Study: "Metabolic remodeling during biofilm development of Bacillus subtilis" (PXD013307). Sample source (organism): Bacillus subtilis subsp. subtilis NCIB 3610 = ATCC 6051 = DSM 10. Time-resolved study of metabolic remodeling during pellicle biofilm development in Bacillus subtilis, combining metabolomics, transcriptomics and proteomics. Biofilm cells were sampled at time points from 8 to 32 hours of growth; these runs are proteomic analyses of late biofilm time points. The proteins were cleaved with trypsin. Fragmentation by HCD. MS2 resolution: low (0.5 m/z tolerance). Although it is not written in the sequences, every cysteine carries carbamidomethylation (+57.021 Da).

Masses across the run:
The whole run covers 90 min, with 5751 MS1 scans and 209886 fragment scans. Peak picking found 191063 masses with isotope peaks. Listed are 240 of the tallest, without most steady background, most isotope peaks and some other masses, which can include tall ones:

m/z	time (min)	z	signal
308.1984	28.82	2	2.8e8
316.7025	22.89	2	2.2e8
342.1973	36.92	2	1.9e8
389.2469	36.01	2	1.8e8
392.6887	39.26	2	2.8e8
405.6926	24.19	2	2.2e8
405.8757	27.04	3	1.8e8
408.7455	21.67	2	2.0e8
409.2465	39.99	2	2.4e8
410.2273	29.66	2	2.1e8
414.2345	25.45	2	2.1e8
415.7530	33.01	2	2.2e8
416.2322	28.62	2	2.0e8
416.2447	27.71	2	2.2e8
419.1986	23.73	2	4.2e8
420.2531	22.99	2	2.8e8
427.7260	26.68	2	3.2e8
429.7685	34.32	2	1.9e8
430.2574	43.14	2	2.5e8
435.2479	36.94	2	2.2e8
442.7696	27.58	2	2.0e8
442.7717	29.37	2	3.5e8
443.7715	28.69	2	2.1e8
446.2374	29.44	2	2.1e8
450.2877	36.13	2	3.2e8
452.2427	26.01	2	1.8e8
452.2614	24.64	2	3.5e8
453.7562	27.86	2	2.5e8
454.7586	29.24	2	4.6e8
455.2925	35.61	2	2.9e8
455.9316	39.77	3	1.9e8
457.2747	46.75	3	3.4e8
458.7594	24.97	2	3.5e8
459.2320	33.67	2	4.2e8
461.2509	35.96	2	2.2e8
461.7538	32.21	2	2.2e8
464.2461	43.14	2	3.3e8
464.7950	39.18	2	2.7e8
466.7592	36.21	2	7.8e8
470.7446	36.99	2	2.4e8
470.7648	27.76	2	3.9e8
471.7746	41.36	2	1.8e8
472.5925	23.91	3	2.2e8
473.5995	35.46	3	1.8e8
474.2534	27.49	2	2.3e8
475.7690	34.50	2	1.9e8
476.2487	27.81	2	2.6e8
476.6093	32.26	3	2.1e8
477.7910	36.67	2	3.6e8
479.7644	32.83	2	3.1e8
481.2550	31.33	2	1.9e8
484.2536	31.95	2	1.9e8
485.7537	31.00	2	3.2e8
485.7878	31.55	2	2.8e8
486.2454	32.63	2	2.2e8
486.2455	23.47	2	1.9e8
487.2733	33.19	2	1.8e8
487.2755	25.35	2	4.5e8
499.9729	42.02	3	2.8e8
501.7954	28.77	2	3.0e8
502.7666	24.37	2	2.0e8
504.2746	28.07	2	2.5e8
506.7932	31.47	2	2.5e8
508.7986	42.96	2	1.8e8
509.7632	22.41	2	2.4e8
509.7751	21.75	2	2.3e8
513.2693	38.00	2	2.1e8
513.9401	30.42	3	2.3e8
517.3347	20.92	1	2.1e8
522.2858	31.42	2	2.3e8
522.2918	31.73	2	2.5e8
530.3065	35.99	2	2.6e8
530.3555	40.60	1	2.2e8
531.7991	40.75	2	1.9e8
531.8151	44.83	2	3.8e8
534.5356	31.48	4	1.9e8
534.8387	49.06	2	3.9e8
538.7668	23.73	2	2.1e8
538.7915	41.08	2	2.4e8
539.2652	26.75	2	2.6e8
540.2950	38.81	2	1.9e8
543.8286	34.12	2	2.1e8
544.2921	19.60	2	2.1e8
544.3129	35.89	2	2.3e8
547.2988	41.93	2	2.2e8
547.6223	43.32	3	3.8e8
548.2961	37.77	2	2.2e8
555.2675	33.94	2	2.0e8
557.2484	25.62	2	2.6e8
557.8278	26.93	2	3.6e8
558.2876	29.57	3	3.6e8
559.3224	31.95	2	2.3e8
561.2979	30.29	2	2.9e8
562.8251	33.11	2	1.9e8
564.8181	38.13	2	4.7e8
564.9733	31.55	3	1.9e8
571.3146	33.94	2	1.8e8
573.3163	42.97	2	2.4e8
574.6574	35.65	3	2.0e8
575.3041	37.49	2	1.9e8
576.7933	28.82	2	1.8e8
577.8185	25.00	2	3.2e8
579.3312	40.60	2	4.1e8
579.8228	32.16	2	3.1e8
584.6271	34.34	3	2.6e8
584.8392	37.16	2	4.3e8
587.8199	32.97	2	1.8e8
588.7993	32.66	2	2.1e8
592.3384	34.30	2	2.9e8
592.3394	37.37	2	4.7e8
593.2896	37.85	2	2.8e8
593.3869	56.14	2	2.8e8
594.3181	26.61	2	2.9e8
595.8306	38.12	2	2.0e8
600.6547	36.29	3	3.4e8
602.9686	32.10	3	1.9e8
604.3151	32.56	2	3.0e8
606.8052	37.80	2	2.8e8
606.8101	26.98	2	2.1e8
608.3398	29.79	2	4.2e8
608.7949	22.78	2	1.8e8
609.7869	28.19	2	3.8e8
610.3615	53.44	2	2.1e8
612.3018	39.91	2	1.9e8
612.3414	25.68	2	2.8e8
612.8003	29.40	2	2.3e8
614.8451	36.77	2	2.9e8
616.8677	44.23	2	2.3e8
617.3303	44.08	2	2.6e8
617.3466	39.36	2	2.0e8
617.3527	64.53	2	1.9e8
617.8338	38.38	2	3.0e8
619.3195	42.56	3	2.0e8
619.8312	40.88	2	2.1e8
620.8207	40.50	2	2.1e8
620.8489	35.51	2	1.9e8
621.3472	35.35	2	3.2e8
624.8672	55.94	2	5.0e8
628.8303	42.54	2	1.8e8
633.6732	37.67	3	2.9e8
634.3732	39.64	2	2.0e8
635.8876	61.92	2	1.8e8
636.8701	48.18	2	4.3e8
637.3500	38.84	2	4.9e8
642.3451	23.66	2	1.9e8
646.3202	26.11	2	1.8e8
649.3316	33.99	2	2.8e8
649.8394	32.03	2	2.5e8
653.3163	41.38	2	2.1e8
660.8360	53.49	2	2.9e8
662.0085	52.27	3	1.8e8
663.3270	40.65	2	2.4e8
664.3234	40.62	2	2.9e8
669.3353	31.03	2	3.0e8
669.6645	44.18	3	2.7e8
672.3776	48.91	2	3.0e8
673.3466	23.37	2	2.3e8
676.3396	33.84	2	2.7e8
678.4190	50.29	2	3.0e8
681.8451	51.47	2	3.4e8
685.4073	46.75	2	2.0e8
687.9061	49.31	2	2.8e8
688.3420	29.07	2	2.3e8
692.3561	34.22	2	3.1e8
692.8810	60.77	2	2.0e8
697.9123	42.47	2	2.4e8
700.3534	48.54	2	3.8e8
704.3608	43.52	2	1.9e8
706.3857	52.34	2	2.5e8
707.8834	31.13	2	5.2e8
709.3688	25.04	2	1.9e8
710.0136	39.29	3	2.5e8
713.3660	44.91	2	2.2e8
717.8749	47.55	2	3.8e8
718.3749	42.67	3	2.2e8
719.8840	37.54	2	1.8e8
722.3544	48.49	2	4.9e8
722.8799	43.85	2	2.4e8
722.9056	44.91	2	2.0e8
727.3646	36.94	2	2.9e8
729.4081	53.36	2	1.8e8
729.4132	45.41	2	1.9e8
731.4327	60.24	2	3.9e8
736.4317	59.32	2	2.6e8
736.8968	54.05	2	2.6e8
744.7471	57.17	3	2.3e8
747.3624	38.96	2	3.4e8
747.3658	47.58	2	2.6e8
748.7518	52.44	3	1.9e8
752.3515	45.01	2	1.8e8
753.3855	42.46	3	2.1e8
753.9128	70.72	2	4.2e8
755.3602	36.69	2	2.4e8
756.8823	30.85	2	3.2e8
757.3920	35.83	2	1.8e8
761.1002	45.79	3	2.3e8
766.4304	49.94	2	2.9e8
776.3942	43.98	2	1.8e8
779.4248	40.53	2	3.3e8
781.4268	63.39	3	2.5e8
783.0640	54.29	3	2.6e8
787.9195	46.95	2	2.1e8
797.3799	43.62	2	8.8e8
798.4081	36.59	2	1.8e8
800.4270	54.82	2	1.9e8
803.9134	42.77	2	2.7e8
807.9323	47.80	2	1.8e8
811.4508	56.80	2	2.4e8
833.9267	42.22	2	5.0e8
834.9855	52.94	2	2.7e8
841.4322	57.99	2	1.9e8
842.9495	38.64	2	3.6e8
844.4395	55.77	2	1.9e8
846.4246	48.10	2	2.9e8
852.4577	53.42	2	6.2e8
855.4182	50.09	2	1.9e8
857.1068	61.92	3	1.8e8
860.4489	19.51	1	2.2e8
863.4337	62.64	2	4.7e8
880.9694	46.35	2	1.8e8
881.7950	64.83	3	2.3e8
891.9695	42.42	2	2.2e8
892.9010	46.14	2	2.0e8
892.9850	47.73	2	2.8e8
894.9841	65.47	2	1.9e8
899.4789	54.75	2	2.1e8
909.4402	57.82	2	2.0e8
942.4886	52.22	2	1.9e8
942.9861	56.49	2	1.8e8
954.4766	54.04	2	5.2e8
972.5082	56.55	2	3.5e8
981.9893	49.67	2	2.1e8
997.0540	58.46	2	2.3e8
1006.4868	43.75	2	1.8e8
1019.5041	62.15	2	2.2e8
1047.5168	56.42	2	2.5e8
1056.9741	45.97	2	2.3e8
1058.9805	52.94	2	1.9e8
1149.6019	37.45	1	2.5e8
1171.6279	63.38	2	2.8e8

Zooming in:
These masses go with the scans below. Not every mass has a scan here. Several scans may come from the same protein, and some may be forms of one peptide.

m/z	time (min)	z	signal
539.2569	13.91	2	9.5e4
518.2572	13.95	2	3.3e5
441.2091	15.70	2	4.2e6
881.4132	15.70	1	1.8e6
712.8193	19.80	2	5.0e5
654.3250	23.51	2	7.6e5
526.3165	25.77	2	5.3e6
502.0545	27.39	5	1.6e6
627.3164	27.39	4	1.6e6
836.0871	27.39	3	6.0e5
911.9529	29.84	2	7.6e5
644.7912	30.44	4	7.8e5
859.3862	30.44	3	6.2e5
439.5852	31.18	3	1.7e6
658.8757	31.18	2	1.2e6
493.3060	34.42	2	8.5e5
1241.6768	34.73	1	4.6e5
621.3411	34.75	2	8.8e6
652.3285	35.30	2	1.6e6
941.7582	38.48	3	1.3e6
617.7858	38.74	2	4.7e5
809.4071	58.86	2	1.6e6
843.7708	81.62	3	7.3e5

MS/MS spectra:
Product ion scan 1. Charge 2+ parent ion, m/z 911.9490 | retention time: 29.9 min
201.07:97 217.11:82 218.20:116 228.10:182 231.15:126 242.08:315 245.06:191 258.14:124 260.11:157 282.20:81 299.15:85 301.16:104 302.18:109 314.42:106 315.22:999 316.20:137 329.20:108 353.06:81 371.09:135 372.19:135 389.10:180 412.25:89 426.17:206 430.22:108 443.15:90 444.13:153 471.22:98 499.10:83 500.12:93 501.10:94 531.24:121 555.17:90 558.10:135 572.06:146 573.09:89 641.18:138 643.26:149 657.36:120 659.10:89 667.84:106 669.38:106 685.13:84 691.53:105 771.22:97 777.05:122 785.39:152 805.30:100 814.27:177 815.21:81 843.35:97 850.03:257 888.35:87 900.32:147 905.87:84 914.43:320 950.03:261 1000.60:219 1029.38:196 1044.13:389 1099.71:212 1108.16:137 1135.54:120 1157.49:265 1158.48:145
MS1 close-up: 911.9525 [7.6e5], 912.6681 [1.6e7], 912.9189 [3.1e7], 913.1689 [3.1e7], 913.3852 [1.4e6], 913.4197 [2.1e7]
Likeliest peptide: none found

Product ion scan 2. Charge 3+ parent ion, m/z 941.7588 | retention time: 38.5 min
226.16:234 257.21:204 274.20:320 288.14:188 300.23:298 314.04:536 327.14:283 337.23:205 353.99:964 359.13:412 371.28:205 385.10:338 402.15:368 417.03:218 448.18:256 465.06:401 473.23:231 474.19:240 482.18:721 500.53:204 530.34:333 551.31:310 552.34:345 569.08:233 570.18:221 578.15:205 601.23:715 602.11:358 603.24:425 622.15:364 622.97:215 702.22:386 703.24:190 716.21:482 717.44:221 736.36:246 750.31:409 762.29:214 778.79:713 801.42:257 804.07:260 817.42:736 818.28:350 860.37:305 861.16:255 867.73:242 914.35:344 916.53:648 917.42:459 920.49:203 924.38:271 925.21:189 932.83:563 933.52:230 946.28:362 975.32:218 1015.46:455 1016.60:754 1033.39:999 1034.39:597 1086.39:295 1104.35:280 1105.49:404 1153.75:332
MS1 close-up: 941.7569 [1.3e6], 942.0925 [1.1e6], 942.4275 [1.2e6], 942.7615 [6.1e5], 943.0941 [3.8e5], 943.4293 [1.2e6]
Likeliest peptide: [-17.0265]-QNQQSAGQQGQFGTEFASETDAQQVR (99%)
Protein: Small, acid-soluble spore protein gamma-type (sspE, P07784)
Peaks accounted for:
- 226.16: b2
- 274.20: y2
- 353.99: b3
- 402.15: y3
- 482.18: b4
- 530.34: y4
- 569.08: b5
- 601.23: y5
- 602.11: y5+i
- 716.21: y6
- 817.42: y7
- 818.28: y7+i
- 860.37: b16^2
- 946.28: y8
- 1033.39: y9
- 1034.39: y9+i
- 1086.39: y10-18
- 1104.35: y10

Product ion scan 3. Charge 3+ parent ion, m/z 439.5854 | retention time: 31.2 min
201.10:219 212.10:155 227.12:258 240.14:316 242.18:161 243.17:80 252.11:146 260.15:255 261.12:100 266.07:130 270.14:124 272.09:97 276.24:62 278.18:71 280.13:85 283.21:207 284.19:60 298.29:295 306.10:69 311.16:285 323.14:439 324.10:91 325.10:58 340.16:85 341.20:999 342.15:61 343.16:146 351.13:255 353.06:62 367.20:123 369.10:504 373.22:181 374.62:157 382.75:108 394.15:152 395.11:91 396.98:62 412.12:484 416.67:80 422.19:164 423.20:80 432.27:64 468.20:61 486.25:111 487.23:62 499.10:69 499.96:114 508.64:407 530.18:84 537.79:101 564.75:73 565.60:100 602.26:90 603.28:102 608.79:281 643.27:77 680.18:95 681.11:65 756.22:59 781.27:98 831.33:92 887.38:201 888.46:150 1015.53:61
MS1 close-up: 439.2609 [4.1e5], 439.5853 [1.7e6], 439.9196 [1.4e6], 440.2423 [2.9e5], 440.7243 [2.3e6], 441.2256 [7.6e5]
Likeliest peptide: TSIKGDNDLLLK (99%)
Protein: Uncharacterized protein YqbC (yqbC, P45919)
Peaks accounted for:
- 242.18: y2-18
- 260.15: y2
- 373.22: y3
- 412.12: b4-18
- 486.25: y4
- 508.64: y9^2
- 564.75: y10^2
- 602.26: b6
- 608.79: y11^2
- 831.33: b8
- 887.38: y8
- 1015.53: y9

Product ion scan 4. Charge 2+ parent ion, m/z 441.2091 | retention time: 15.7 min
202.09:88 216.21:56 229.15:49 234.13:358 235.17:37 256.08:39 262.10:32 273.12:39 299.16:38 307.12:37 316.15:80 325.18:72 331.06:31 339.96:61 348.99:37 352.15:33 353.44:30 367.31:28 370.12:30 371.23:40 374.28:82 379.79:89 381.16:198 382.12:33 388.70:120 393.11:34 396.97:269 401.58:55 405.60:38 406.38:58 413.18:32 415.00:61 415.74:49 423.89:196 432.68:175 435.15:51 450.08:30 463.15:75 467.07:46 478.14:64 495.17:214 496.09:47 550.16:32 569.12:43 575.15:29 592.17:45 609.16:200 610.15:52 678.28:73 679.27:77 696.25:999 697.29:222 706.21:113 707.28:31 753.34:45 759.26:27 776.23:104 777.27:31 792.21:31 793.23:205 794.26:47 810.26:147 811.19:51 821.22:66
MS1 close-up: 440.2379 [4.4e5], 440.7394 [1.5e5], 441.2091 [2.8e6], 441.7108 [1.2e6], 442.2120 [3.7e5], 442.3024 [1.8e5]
Likeliest peptide: ANSNNFSK (99%)
Protein: Small, acid-soluble spore protein gamma-type (sspE, P07784)
Peaks accounted for:
- 234.13: y2
- 256.08: b3-17
- 273.12: b3
- 370.12: b4-17
- 381.16: y3
- 382.12: y3+i
- 478.14: y4-17
- 495.17: y4
- 496.09: y4+i
- 592.17: y5-17
- 609.16: y5
- 610.15: y5+i
- 678.28: y6-18
- 679.27: y6-17
- 696.25: y6
- 697.29: y6+i
- 793.23: y7-17
- 794.26: y7-17+i
- 810.26: y7
- 811.19: y7+i

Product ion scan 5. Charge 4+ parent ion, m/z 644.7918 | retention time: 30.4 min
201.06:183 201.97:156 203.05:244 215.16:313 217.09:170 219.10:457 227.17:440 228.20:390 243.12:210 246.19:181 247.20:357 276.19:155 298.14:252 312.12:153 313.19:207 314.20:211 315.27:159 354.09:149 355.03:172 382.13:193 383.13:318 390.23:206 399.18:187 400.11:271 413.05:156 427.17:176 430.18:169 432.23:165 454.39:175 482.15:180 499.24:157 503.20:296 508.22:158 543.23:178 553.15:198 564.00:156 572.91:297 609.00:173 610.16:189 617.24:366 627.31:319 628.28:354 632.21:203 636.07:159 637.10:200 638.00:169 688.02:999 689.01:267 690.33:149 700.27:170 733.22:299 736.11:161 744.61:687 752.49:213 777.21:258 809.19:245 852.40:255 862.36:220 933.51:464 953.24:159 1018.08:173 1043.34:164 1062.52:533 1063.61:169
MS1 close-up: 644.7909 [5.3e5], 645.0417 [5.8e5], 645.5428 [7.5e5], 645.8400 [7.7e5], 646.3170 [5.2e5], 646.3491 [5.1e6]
Likeliest peptide: DSLNLESNSEITEETHSHYNEK (99%)
Protein: Uncharacterized protein YqbC (yqbC, P45919)
Peaks accounted for:
- 203.05: b2
- 276.19: y2
- 298.14: b3-18
- 390.23: y3
- 430.18: b4
- 543.23: b5
- 553.15: y4
- 572.91: y9^2
- 688.02: y11^2
- 690.33: y5
- 744.61: y12^2
- 777.21: y6
- 809.19: y13^2
- 852.40: y14^2
- 953.24: y16^2

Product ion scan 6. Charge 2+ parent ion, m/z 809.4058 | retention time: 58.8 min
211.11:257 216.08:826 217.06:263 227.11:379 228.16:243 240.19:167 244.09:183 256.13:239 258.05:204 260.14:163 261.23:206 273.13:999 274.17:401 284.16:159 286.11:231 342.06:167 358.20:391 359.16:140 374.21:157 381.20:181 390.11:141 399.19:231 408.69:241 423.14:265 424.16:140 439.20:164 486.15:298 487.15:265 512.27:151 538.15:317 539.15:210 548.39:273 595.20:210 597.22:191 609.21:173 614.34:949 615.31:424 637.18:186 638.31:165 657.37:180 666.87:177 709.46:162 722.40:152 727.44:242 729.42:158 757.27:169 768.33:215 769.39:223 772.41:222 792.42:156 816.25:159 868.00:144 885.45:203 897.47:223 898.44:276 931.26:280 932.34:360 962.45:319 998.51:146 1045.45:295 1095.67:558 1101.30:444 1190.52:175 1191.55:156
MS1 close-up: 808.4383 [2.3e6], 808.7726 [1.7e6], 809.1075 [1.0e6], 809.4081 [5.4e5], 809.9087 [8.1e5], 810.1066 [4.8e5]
Likeliest peptide: SQGIGMLYMVDYLK (99%)
Protein: Uncharacterized protein YqbC (yqbC, P45919)
Peaks accounted for:
- 216.08: b2
- 256.13: b3-17
- 260.14: y2
- 273.13: b3
- 358.20: a4
- 423.14: y3
- 538.15: y4
- 637.18: y5
- 768.33: y6
- 931.26: y7

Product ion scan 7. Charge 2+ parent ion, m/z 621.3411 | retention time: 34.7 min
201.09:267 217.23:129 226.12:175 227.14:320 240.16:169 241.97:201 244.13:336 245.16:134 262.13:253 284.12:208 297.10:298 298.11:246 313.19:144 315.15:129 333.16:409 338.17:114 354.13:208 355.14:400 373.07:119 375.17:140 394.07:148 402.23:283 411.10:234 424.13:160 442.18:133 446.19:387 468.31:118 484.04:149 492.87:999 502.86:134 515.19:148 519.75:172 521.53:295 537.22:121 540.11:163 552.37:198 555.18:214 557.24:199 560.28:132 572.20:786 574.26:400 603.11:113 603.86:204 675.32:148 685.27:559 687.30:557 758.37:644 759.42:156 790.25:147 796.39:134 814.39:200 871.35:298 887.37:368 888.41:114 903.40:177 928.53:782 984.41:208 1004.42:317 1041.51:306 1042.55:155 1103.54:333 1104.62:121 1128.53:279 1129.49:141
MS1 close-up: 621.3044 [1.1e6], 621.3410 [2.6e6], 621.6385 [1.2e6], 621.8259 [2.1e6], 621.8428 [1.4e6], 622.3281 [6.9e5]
Likeliest peptide: LSGPEAIQIADK (99%)
Protein: tRNA modification GTPase MnmE (mnmE, P25811)
Peaks accounted for:
- 201.09: b2
- 240.16: b3-18
- 262.13: y2
- 315.15: y3-18
- 333.16: y3
- 355.14: b4
- 446.19: y4
- 492.87: y9^2
- 537.22: b6-18
- 555.18: b6
- 557.24: y5-17
- 574.26: y5
- 687.30: y6
- 758.37: y7
- 759.42: y7+i
- 796.39: b8
- 887.37: y8
- 888.41: y8+i
- 984.41: y9
- 1041.51: y10
- 1042.55: y10+i
- 1128.53: y11
- 1129.49: y11+i

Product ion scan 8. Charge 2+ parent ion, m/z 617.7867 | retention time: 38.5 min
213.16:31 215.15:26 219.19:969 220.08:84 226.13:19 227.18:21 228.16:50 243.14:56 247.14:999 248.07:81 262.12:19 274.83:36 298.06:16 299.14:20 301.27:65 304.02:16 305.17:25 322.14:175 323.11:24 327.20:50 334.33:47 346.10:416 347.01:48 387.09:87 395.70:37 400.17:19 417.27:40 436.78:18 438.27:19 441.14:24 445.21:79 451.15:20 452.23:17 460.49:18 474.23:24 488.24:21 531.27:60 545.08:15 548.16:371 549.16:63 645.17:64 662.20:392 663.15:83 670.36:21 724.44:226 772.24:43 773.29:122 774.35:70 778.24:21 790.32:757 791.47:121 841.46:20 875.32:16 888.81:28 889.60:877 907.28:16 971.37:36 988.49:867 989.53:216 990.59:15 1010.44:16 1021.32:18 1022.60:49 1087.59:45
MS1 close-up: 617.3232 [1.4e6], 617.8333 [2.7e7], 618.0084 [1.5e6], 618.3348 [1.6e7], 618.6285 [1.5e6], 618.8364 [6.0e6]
Likeliest peptide: no peptide assigned

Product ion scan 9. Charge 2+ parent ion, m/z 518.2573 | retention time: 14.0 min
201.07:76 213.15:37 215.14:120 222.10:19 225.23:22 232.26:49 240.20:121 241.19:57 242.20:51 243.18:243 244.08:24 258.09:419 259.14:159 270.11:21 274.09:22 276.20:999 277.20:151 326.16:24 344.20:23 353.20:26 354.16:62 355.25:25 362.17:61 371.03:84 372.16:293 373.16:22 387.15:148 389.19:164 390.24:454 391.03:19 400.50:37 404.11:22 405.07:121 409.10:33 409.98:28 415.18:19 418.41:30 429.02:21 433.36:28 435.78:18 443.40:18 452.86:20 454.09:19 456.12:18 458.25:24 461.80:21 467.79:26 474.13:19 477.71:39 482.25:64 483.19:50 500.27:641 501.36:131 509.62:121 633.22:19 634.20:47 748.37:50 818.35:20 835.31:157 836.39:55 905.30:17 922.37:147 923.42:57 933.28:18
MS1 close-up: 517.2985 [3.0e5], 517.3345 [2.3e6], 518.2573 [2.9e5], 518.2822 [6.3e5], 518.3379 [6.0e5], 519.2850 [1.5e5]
Likeliest peptide: LSSNNSASQK (99%)
Protein: Flagellin (hag, P02968)
Peaks accounted for:
- 201.07: b2
- 258.09: y2-17
- 270.11: b3-18
- 344.20: y3-18
- 362.17: y3
- 433.36: y4
- 461.80: y9^2
- 634.20: y6
- 748.37: y7
- 818.35: y8-17
- 835.31: y8
- 836.39: y8+i
- 922.37: y9
- 923.42: y9+i

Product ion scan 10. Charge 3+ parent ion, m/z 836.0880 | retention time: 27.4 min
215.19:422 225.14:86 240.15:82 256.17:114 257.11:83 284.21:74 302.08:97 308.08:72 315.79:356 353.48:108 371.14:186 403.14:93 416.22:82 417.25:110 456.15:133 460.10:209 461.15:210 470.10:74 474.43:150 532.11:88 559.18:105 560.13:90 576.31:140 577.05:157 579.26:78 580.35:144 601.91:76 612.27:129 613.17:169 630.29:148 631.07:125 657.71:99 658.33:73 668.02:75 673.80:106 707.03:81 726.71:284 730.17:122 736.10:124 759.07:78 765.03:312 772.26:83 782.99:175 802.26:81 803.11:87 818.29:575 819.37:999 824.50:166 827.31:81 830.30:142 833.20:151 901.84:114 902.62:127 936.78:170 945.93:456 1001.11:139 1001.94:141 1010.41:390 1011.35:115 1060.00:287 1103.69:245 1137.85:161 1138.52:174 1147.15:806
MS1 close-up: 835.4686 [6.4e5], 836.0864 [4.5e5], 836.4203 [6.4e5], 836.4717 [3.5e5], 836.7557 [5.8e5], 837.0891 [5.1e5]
Likeliest peptide: TLSSVESHTIHYGHIVDRPSDR (99%)
Protein: tRNA modification GTPase MnmE (mnmE, P25811)
Peaks accounted for:
- 215.19: b2
- 284.21: b3-18
- 302.08: b3
- 315.79: y5^2
- 371.14: b4-18
- 474.43: y4
- 576.31: y10^2
- 601.91: y15^3
- 612.27: y5-18
- 630.29: y5
- 658.33: y11^2
- 707.03: b13^2 or y18^3
- 726.71: y12^2
- 765.03: y20^3
- 782.99: y13^2
- 830.30: p-18^3
- 945.93: y16^2
- 1010.41: y17^2
- 1060.00: y18^2

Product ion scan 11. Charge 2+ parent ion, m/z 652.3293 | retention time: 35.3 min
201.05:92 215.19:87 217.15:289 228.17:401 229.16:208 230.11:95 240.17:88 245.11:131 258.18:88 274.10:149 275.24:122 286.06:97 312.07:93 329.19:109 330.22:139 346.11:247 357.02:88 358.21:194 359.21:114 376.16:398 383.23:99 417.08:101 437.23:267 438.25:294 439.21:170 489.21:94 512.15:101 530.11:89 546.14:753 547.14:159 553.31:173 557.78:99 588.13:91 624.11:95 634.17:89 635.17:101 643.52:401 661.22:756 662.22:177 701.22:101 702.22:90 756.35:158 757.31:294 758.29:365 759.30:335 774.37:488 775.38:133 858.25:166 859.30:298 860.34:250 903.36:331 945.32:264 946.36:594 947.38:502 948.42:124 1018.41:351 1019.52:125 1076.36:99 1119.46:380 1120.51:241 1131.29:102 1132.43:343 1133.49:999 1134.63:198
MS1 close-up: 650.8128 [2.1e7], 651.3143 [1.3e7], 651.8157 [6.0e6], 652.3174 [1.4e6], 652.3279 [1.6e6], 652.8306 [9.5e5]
Likeliest peptide: ALTDEIDGISNR (99%)
Protein: Flagellin (hag, P02968)
Peaks accounted for:
- 258.18: a3
- 286.06: b3
- 376.16: y3
- 383.23: b4-18
- 489.21: y4
- 512.15: b5-18
- 530.11: b5
- 546.14: y5
- 547.14: y5+i
- 643.52: p-18^2
- 661.22: y6
- 662.22: y6+i
- 756.35: y7-18
- 757.31: y7-17
- 758.29: b7
- 774.37: y7
- 775.38: y7+i
- 903.36: y8
- 1018.41: y9
- 1019.52: y9+i
- 1119.46: y10
- 1120.51: y10+i

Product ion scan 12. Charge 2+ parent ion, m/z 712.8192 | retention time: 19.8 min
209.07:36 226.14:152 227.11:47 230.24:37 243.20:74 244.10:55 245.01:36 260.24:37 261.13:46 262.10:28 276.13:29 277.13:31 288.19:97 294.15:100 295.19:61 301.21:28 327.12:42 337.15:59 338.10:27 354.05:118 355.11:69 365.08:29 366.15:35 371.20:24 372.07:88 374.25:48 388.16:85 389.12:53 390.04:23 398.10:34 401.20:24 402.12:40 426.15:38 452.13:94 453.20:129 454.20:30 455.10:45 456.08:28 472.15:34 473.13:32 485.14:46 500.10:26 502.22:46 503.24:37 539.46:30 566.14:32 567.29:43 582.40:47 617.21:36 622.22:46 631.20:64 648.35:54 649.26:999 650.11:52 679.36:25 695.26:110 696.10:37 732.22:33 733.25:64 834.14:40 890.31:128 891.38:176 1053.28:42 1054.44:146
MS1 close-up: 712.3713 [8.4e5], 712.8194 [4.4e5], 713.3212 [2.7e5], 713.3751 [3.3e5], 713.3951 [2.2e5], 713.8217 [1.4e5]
Likeliest peptide: ENQYGTDDQNLK (99%)
Protein: Uncharacterized protein YqbC (yqbC, P45919)
Peaks accounted for:
- 226.14: b2-18
- 243.20: y2-17
- 260.24: y2
- 354.05: b3-18
- 372.07: b3
- 374.25: y3
- 502.22: y4
- 617.21: y5
- 732.22: y6
- 890.31: y8

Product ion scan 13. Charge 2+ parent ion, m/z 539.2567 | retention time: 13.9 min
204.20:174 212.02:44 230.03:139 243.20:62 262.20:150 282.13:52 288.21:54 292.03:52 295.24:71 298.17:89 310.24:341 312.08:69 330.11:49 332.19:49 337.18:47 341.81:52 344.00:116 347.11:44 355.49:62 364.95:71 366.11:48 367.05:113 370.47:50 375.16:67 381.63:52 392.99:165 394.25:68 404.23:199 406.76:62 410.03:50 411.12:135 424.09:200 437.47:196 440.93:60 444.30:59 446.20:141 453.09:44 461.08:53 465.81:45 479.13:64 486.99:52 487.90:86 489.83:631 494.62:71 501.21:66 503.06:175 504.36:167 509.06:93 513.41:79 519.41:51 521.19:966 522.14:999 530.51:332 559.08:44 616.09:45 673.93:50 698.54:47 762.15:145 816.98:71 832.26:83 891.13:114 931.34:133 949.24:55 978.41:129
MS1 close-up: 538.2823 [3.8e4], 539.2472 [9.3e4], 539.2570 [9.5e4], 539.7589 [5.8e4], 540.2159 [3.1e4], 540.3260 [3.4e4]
Likeliest peptide: VSEKDDAADK (99%)
Protein: Uncharacterized protein YqbC (yqbC, P45919)
Peaks accounted for:
- 262.20: y2
- 288.21: a3
- 298.17: b3-18
- 404.23: y4
- 444.30: b4
- 446.20: y8^2
- 489.83: y9^2
- 501.21: y5-18
- 530.51: p-18^2
- 762.15: y7
- 891.13: y8
- 931.34: b9
- 978.41: y9

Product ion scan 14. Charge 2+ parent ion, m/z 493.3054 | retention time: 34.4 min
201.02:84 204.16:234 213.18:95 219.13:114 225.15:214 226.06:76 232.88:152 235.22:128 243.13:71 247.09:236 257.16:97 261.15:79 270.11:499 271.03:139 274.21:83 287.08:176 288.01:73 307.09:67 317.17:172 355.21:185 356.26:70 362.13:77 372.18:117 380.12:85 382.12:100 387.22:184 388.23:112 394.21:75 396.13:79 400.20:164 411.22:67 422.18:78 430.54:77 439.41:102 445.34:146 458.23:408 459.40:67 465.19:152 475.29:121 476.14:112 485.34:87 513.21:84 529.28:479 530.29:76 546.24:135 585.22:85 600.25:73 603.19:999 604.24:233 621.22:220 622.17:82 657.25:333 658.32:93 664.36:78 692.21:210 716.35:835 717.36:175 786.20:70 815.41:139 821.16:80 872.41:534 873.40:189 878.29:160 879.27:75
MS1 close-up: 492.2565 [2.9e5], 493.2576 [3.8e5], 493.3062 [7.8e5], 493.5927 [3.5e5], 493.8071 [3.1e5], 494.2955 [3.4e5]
Likeliest peptide: IGVIGTGAIGK (99%)
Protein: Inositol 2-dehydrogenase/D-chiro-inositol 3-dehydrogenase (iolG, P26935)
Peaks accounted for:
- 204.16: y2
- 270.11: b3
- 317.17: y3
- 355.21: a4
- 388.23: y4
- 422.18: b5-18
- 445.34: y5
- 529.28: y6-17
- 530.29: y6-17+i
- 546.24: y6
- 585.22: y7-18
- 603.19: y7
- 604.24: y7+i
- 716.35: y8
- 717.36: y8+i
- 815.41: y9
- 872.41: y10
- 873.40: y10+i

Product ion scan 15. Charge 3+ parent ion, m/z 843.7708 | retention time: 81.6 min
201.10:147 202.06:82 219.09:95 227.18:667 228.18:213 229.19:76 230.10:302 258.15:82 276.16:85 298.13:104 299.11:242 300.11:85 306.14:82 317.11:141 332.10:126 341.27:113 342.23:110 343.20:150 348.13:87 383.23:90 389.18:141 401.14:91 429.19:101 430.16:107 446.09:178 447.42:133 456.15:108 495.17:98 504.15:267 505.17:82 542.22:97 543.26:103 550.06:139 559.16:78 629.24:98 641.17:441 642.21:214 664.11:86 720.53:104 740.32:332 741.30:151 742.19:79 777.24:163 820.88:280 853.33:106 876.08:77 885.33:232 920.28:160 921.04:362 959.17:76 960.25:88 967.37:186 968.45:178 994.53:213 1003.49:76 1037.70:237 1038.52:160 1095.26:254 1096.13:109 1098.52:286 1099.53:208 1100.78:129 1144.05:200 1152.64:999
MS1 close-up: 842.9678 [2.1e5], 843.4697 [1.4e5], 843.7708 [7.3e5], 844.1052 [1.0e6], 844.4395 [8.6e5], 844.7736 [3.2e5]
Likeliest peptide: ILNDSFAESLLDIMNIVHDLEK (99%)
Protein: Uncharacterized protein YqbC (yqbC, P45919)
Peaks accounted for:
- 227.18: b2
- 258.15: y2-18
- 276.16: y2
- 341.27: b3
- 389.18: y3
- 456.15: b4
- 504.15: y4
- 505.17: y4+i
- 543.26: b5
- 641.17: y5
- 642.21: y5+i
- 664.11: y11^2
- 720.53: y12^2
- 740.32: y6
- 741.30: y6+i
- 777.24: y13^2
- 820.88: y14^2
- 853.33: y7
- 876.08: y15-18^2
- 885.33: y15^2
- 920.28: y16^2
- 959.17: b9-18
- 967.37: y8
- 1037.70: y18^2
- 1095.26: y19^2
- 1098.52: y9
- 1099.53: y9+i

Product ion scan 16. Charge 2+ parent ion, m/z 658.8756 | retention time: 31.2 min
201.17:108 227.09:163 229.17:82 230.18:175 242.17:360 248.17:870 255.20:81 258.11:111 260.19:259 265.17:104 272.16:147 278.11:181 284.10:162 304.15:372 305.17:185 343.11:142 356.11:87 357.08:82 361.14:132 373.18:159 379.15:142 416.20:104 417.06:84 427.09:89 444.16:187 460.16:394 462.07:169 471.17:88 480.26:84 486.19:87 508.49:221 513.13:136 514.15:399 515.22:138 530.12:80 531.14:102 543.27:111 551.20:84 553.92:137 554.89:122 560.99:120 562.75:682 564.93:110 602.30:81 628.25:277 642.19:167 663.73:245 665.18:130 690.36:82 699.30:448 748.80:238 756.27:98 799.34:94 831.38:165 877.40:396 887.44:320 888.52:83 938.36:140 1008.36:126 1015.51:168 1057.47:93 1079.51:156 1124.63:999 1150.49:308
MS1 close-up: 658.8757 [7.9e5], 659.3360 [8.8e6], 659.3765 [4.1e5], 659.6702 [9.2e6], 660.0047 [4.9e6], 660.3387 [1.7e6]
Same neutral mass as scan 3, at another charge and at about the same time. Shared peaks include scan 3's b8, y2, y3, y4, y8, y9, y9^2 and y10^2.
Likeliest peptide: TSIKGDNDLLLK (99%)
Protein: Uncharacterized protein YqbC (yqbC, P45919)
Peaks accounted for:
- 242.17: y2-18
- 260.19: y2
- 284.10: b3-18
- 373.18: y3
- 486.19: y4
- 508.49: y9^2
- 564.93: y10^2
- 602.30: b6
- 699.30: b7-17
- 831.38: b8
- 887.44: y8
- 888.52: y8+i
- 1015.51: y9
- 1057.47: b10

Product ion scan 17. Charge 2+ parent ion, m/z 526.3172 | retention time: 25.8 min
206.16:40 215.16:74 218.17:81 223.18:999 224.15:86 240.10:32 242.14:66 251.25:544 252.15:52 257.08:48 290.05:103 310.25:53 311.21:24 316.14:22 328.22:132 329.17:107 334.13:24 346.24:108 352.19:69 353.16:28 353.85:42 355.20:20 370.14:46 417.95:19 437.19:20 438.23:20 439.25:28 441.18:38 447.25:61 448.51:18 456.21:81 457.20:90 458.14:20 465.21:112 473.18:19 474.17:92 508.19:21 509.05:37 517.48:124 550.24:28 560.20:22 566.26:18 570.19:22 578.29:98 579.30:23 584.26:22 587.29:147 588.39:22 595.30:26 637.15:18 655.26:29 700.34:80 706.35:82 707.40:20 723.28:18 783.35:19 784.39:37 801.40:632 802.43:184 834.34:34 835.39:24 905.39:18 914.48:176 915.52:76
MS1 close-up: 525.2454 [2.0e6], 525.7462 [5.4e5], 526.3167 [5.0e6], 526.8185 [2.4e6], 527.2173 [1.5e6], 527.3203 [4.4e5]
Likeliest peptide: HITILQQAK (99%)
Protein: tRNA modification GTPase MnmE (mnmE, P25811)
Peaks accounted for:
- 218.17: y2
- 223.18: a2
- 251.25: b2
- 328.22: y3-18
- 334.13: b3-18
- 346.24: y3
- 352.19: b3
- 437.19: a4
- 447.25: b4-18
- 456.21: y4-18
- 457.20: y4-17
- 458.14: y4-17+i
- 465.21: b4
- 474.17: y4
- 517.48: p-18^2
- 560.20: b5-18
- 570.19: y5-17
- 578.29: b5
- 579.30: b5+i
- 587.29: y5
- 588.39: y5+i
- 700.34: y6
- 706.35: b6
- 707.40: b6+i
- 784.39: y7-17
- 801.40: y7
- 802.43: y7+i
- 834.34: b7
- 835.39: b7+i
- 914.48: y8
- 915.52: y8+i

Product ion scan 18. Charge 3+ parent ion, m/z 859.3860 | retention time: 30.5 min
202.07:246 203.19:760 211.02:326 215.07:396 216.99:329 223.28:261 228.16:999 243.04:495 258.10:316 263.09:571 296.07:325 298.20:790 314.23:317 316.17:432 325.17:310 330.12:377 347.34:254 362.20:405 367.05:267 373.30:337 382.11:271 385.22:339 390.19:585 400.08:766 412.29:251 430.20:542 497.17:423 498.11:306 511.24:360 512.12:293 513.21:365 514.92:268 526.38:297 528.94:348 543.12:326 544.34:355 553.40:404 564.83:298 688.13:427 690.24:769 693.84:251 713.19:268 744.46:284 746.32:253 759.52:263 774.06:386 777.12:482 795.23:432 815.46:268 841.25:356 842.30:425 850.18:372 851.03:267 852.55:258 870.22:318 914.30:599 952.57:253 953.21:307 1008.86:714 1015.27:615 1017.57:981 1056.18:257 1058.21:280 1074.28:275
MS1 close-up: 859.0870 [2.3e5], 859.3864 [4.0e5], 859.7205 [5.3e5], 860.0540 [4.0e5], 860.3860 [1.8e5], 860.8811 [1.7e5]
Same neutral mass as scan 5, in a different charge state and at about the same time. The peaks in common include scan 5's y3, y4, y5, y6, y11^2, y12^2, y14^2 and y16^2.
Likeliest peptide: DSLNLESNSEITEETHSHYNEK (99%)
Protein: Uncharacterized protein YqbC (yqbC, P45919)
Peaks accounted for:
- 203.19: b2
- 316.17: b3
- 390.19: y3
- 412.29: b4-18
- 430.20: b4
- 526.38: b5-17
- 543.12: b5
- 553.40: y4
- 688.13: y11^2
- 690.24: y5
- 744.46: y12^2
- 759.52: b7 or y6-18
- 777.12: y6
- 852.55: y14^2
- 914.30: y7
- 953.21: y16^2
- 1015.27: y8
- 1017.57: y17^2
- 1074.28: y18^2

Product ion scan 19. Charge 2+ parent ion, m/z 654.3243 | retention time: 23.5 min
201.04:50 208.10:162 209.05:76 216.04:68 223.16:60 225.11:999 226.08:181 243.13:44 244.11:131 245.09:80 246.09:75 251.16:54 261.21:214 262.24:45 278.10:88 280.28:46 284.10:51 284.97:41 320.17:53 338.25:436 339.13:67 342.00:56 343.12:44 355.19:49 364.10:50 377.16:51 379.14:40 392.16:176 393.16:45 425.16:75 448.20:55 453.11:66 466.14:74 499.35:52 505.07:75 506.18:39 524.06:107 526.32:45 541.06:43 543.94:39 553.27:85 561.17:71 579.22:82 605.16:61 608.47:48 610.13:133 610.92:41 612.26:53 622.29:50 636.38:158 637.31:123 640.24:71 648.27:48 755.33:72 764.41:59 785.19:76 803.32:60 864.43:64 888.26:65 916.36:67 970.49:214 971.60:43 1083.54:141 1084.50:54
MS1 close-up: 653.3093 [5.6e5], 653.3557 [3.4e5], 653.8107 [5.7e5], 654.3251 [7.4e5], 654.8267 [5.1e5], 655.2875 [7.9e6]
Likeliest peptide: SHISQSYIMNK (99%)
Protein: Uncharacterized protein YqbC (yqbC, P45919)
Peaks accounted for:
- 208.10: b2-17
- 225.11: b2
- 243.13: y2-18
- 244.11: y2-17
- 261.21: y2
- 320.17: b3-18
- 338.25: b3
- 392.16: y3
- 393.16: y3+i
- 425.16: b4
- 553.27: b5
- 612.26: a6
- 622.29: b6-18
- 640.24: b6
- 755.33: y6
- 803.32: b7
- 916.36: b8
- 970.49: y8
- 971.60: y8+i
- 1083.54: y9
- 1084.50: y9+i

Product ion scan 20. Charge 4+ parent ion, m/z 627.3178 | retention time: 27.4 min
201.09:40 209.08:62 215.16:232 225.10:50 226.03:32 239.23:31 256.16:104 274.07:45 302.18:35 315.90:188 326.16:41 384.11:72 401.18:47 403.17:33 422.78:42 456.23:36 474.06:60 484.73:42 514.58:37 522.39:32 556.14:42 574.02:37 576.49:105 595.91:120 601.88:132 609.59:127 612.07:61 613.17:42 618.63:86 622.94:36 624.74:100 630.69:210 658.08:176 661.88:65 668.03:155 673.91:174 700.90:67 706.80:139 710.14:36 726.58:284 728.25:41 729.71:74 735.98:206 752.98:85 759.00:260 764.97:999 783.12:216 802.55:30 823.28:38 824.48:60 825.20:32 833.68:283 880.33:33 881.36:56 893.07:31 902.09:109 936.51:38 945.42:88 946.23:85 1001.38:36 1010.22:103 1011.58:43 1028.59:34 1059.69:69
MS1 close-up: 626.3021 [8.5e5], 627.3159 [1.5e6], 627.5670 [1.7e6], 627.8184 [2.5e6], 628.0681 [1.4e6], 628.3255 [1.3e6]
The same neutral mass as scan 10, at another charge and at about the same time. Recurring here: that scan's y10^2, y11^2, y12^2, y13^2, y15^3, y17^2, y18^2 and y20^3.
Likeliest peptide: TLSSVESHTIHYGHIVDRPSDR (99%)
Protein: tRNA modification GTPase MnmE (mnmE, P25811)
Peaks accounted for:
- 215.16: b2
- 302.18: b3
- 315.90: y5^2
- 456.23: y4-18
- 576.49: y10^2
- 601.88: y15^3
- 658.08: y11^2
- 673.91: y17^3
- 706.80: b13^2 or y18^3
- 726.58: y12^2
- 735.98: y19^3
- 764.97: y20^3
- 783.12: y13^2
- 833.68: y14^2
- 902.09: y15^2
- 945.42: y16^2
- 1010.22: y17^2
- 1059.69: y18^2

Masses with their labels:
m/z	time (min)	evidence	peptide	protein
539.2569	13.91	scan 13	VSEKDDAADK	yqbC
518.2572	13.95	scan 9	LSSNNSASQK	hag
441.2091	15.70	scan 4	ANSNNFSK	sspE
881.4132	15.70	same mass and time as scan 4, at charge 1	ANSNNFSK	sspE
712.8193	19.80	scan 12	ENQYGTDDQNLK	yqbC
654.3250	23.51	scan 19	SHISQSYIMNK	yqbC
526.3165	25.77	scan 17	HITILQQAK	mnmE
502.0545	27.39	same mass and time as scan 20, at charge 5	TLSSVESHTIHYGHIVDRPSDR	mnmE
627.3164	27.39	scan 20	TLSSVESHTIHYGHIVDRPSDR	mnmE
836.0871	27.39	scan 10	TLSSVESHTIHYGHIVDRPSDR	mnmE
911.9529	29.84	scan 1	no label	-
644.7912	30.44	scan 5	DSLNLESNSEITEETHSHYNEK	yqbC
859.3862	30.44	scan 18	DSLNLESNSEITEETHSHYNEK	yqbC
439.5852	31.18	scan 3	TSIKGDNDLLLK	yqbC
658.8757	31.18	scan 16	TSIKGDNDLLLK	yqbC
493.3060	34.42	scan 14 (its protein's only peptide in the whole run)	IGVIGTGAIGK	iolG (rests on one peptide)
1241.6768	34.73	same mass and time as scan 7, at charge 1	LSGPEAIQIADK	mnmE
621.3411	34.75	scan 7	LSGPEAIQIADK	mnmE
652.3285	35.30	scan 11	ALTDEIDGISNR	hag
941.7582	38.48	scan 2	[-17.0265]-QNQQSAGQQGQFGTEFASETDAQQVR	sspE
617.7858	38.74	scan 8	no label	-
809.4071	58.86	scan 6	SQGIGMLYMVDYLK	yqbC
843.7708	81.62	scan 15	ILNDSFAESLLDIMNIVHDLEK	yqbC

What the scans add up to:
- Scans 2 and 4: 2 peptides of Small, acid-soluble spore protein gamma-type (sspE, P07784). These scans cover residues 2-9 and 45-70 of its 84 residues.
- Scans 3, 5, 6, 12, 13, 15, 16, 18 and 19: 7 peptides of Uncharacterized protein YqbC (yqbC, P45919). These scans cover residues 66-111, 128-151 and 155-187 of its 217 residues.
- Scans 7, 10, 17 and 20: 3 peptides of tRNA modification GTPase MnmE (mnmE, P25811). These scans cover residues 21-32, 41-62 and 397-405 of its 459 residues.
- Scans 9 and 11: 2 peptides of Flagellin (hag, P02968). These scans cover residues 16-25 and 118-129 of its 304 residues.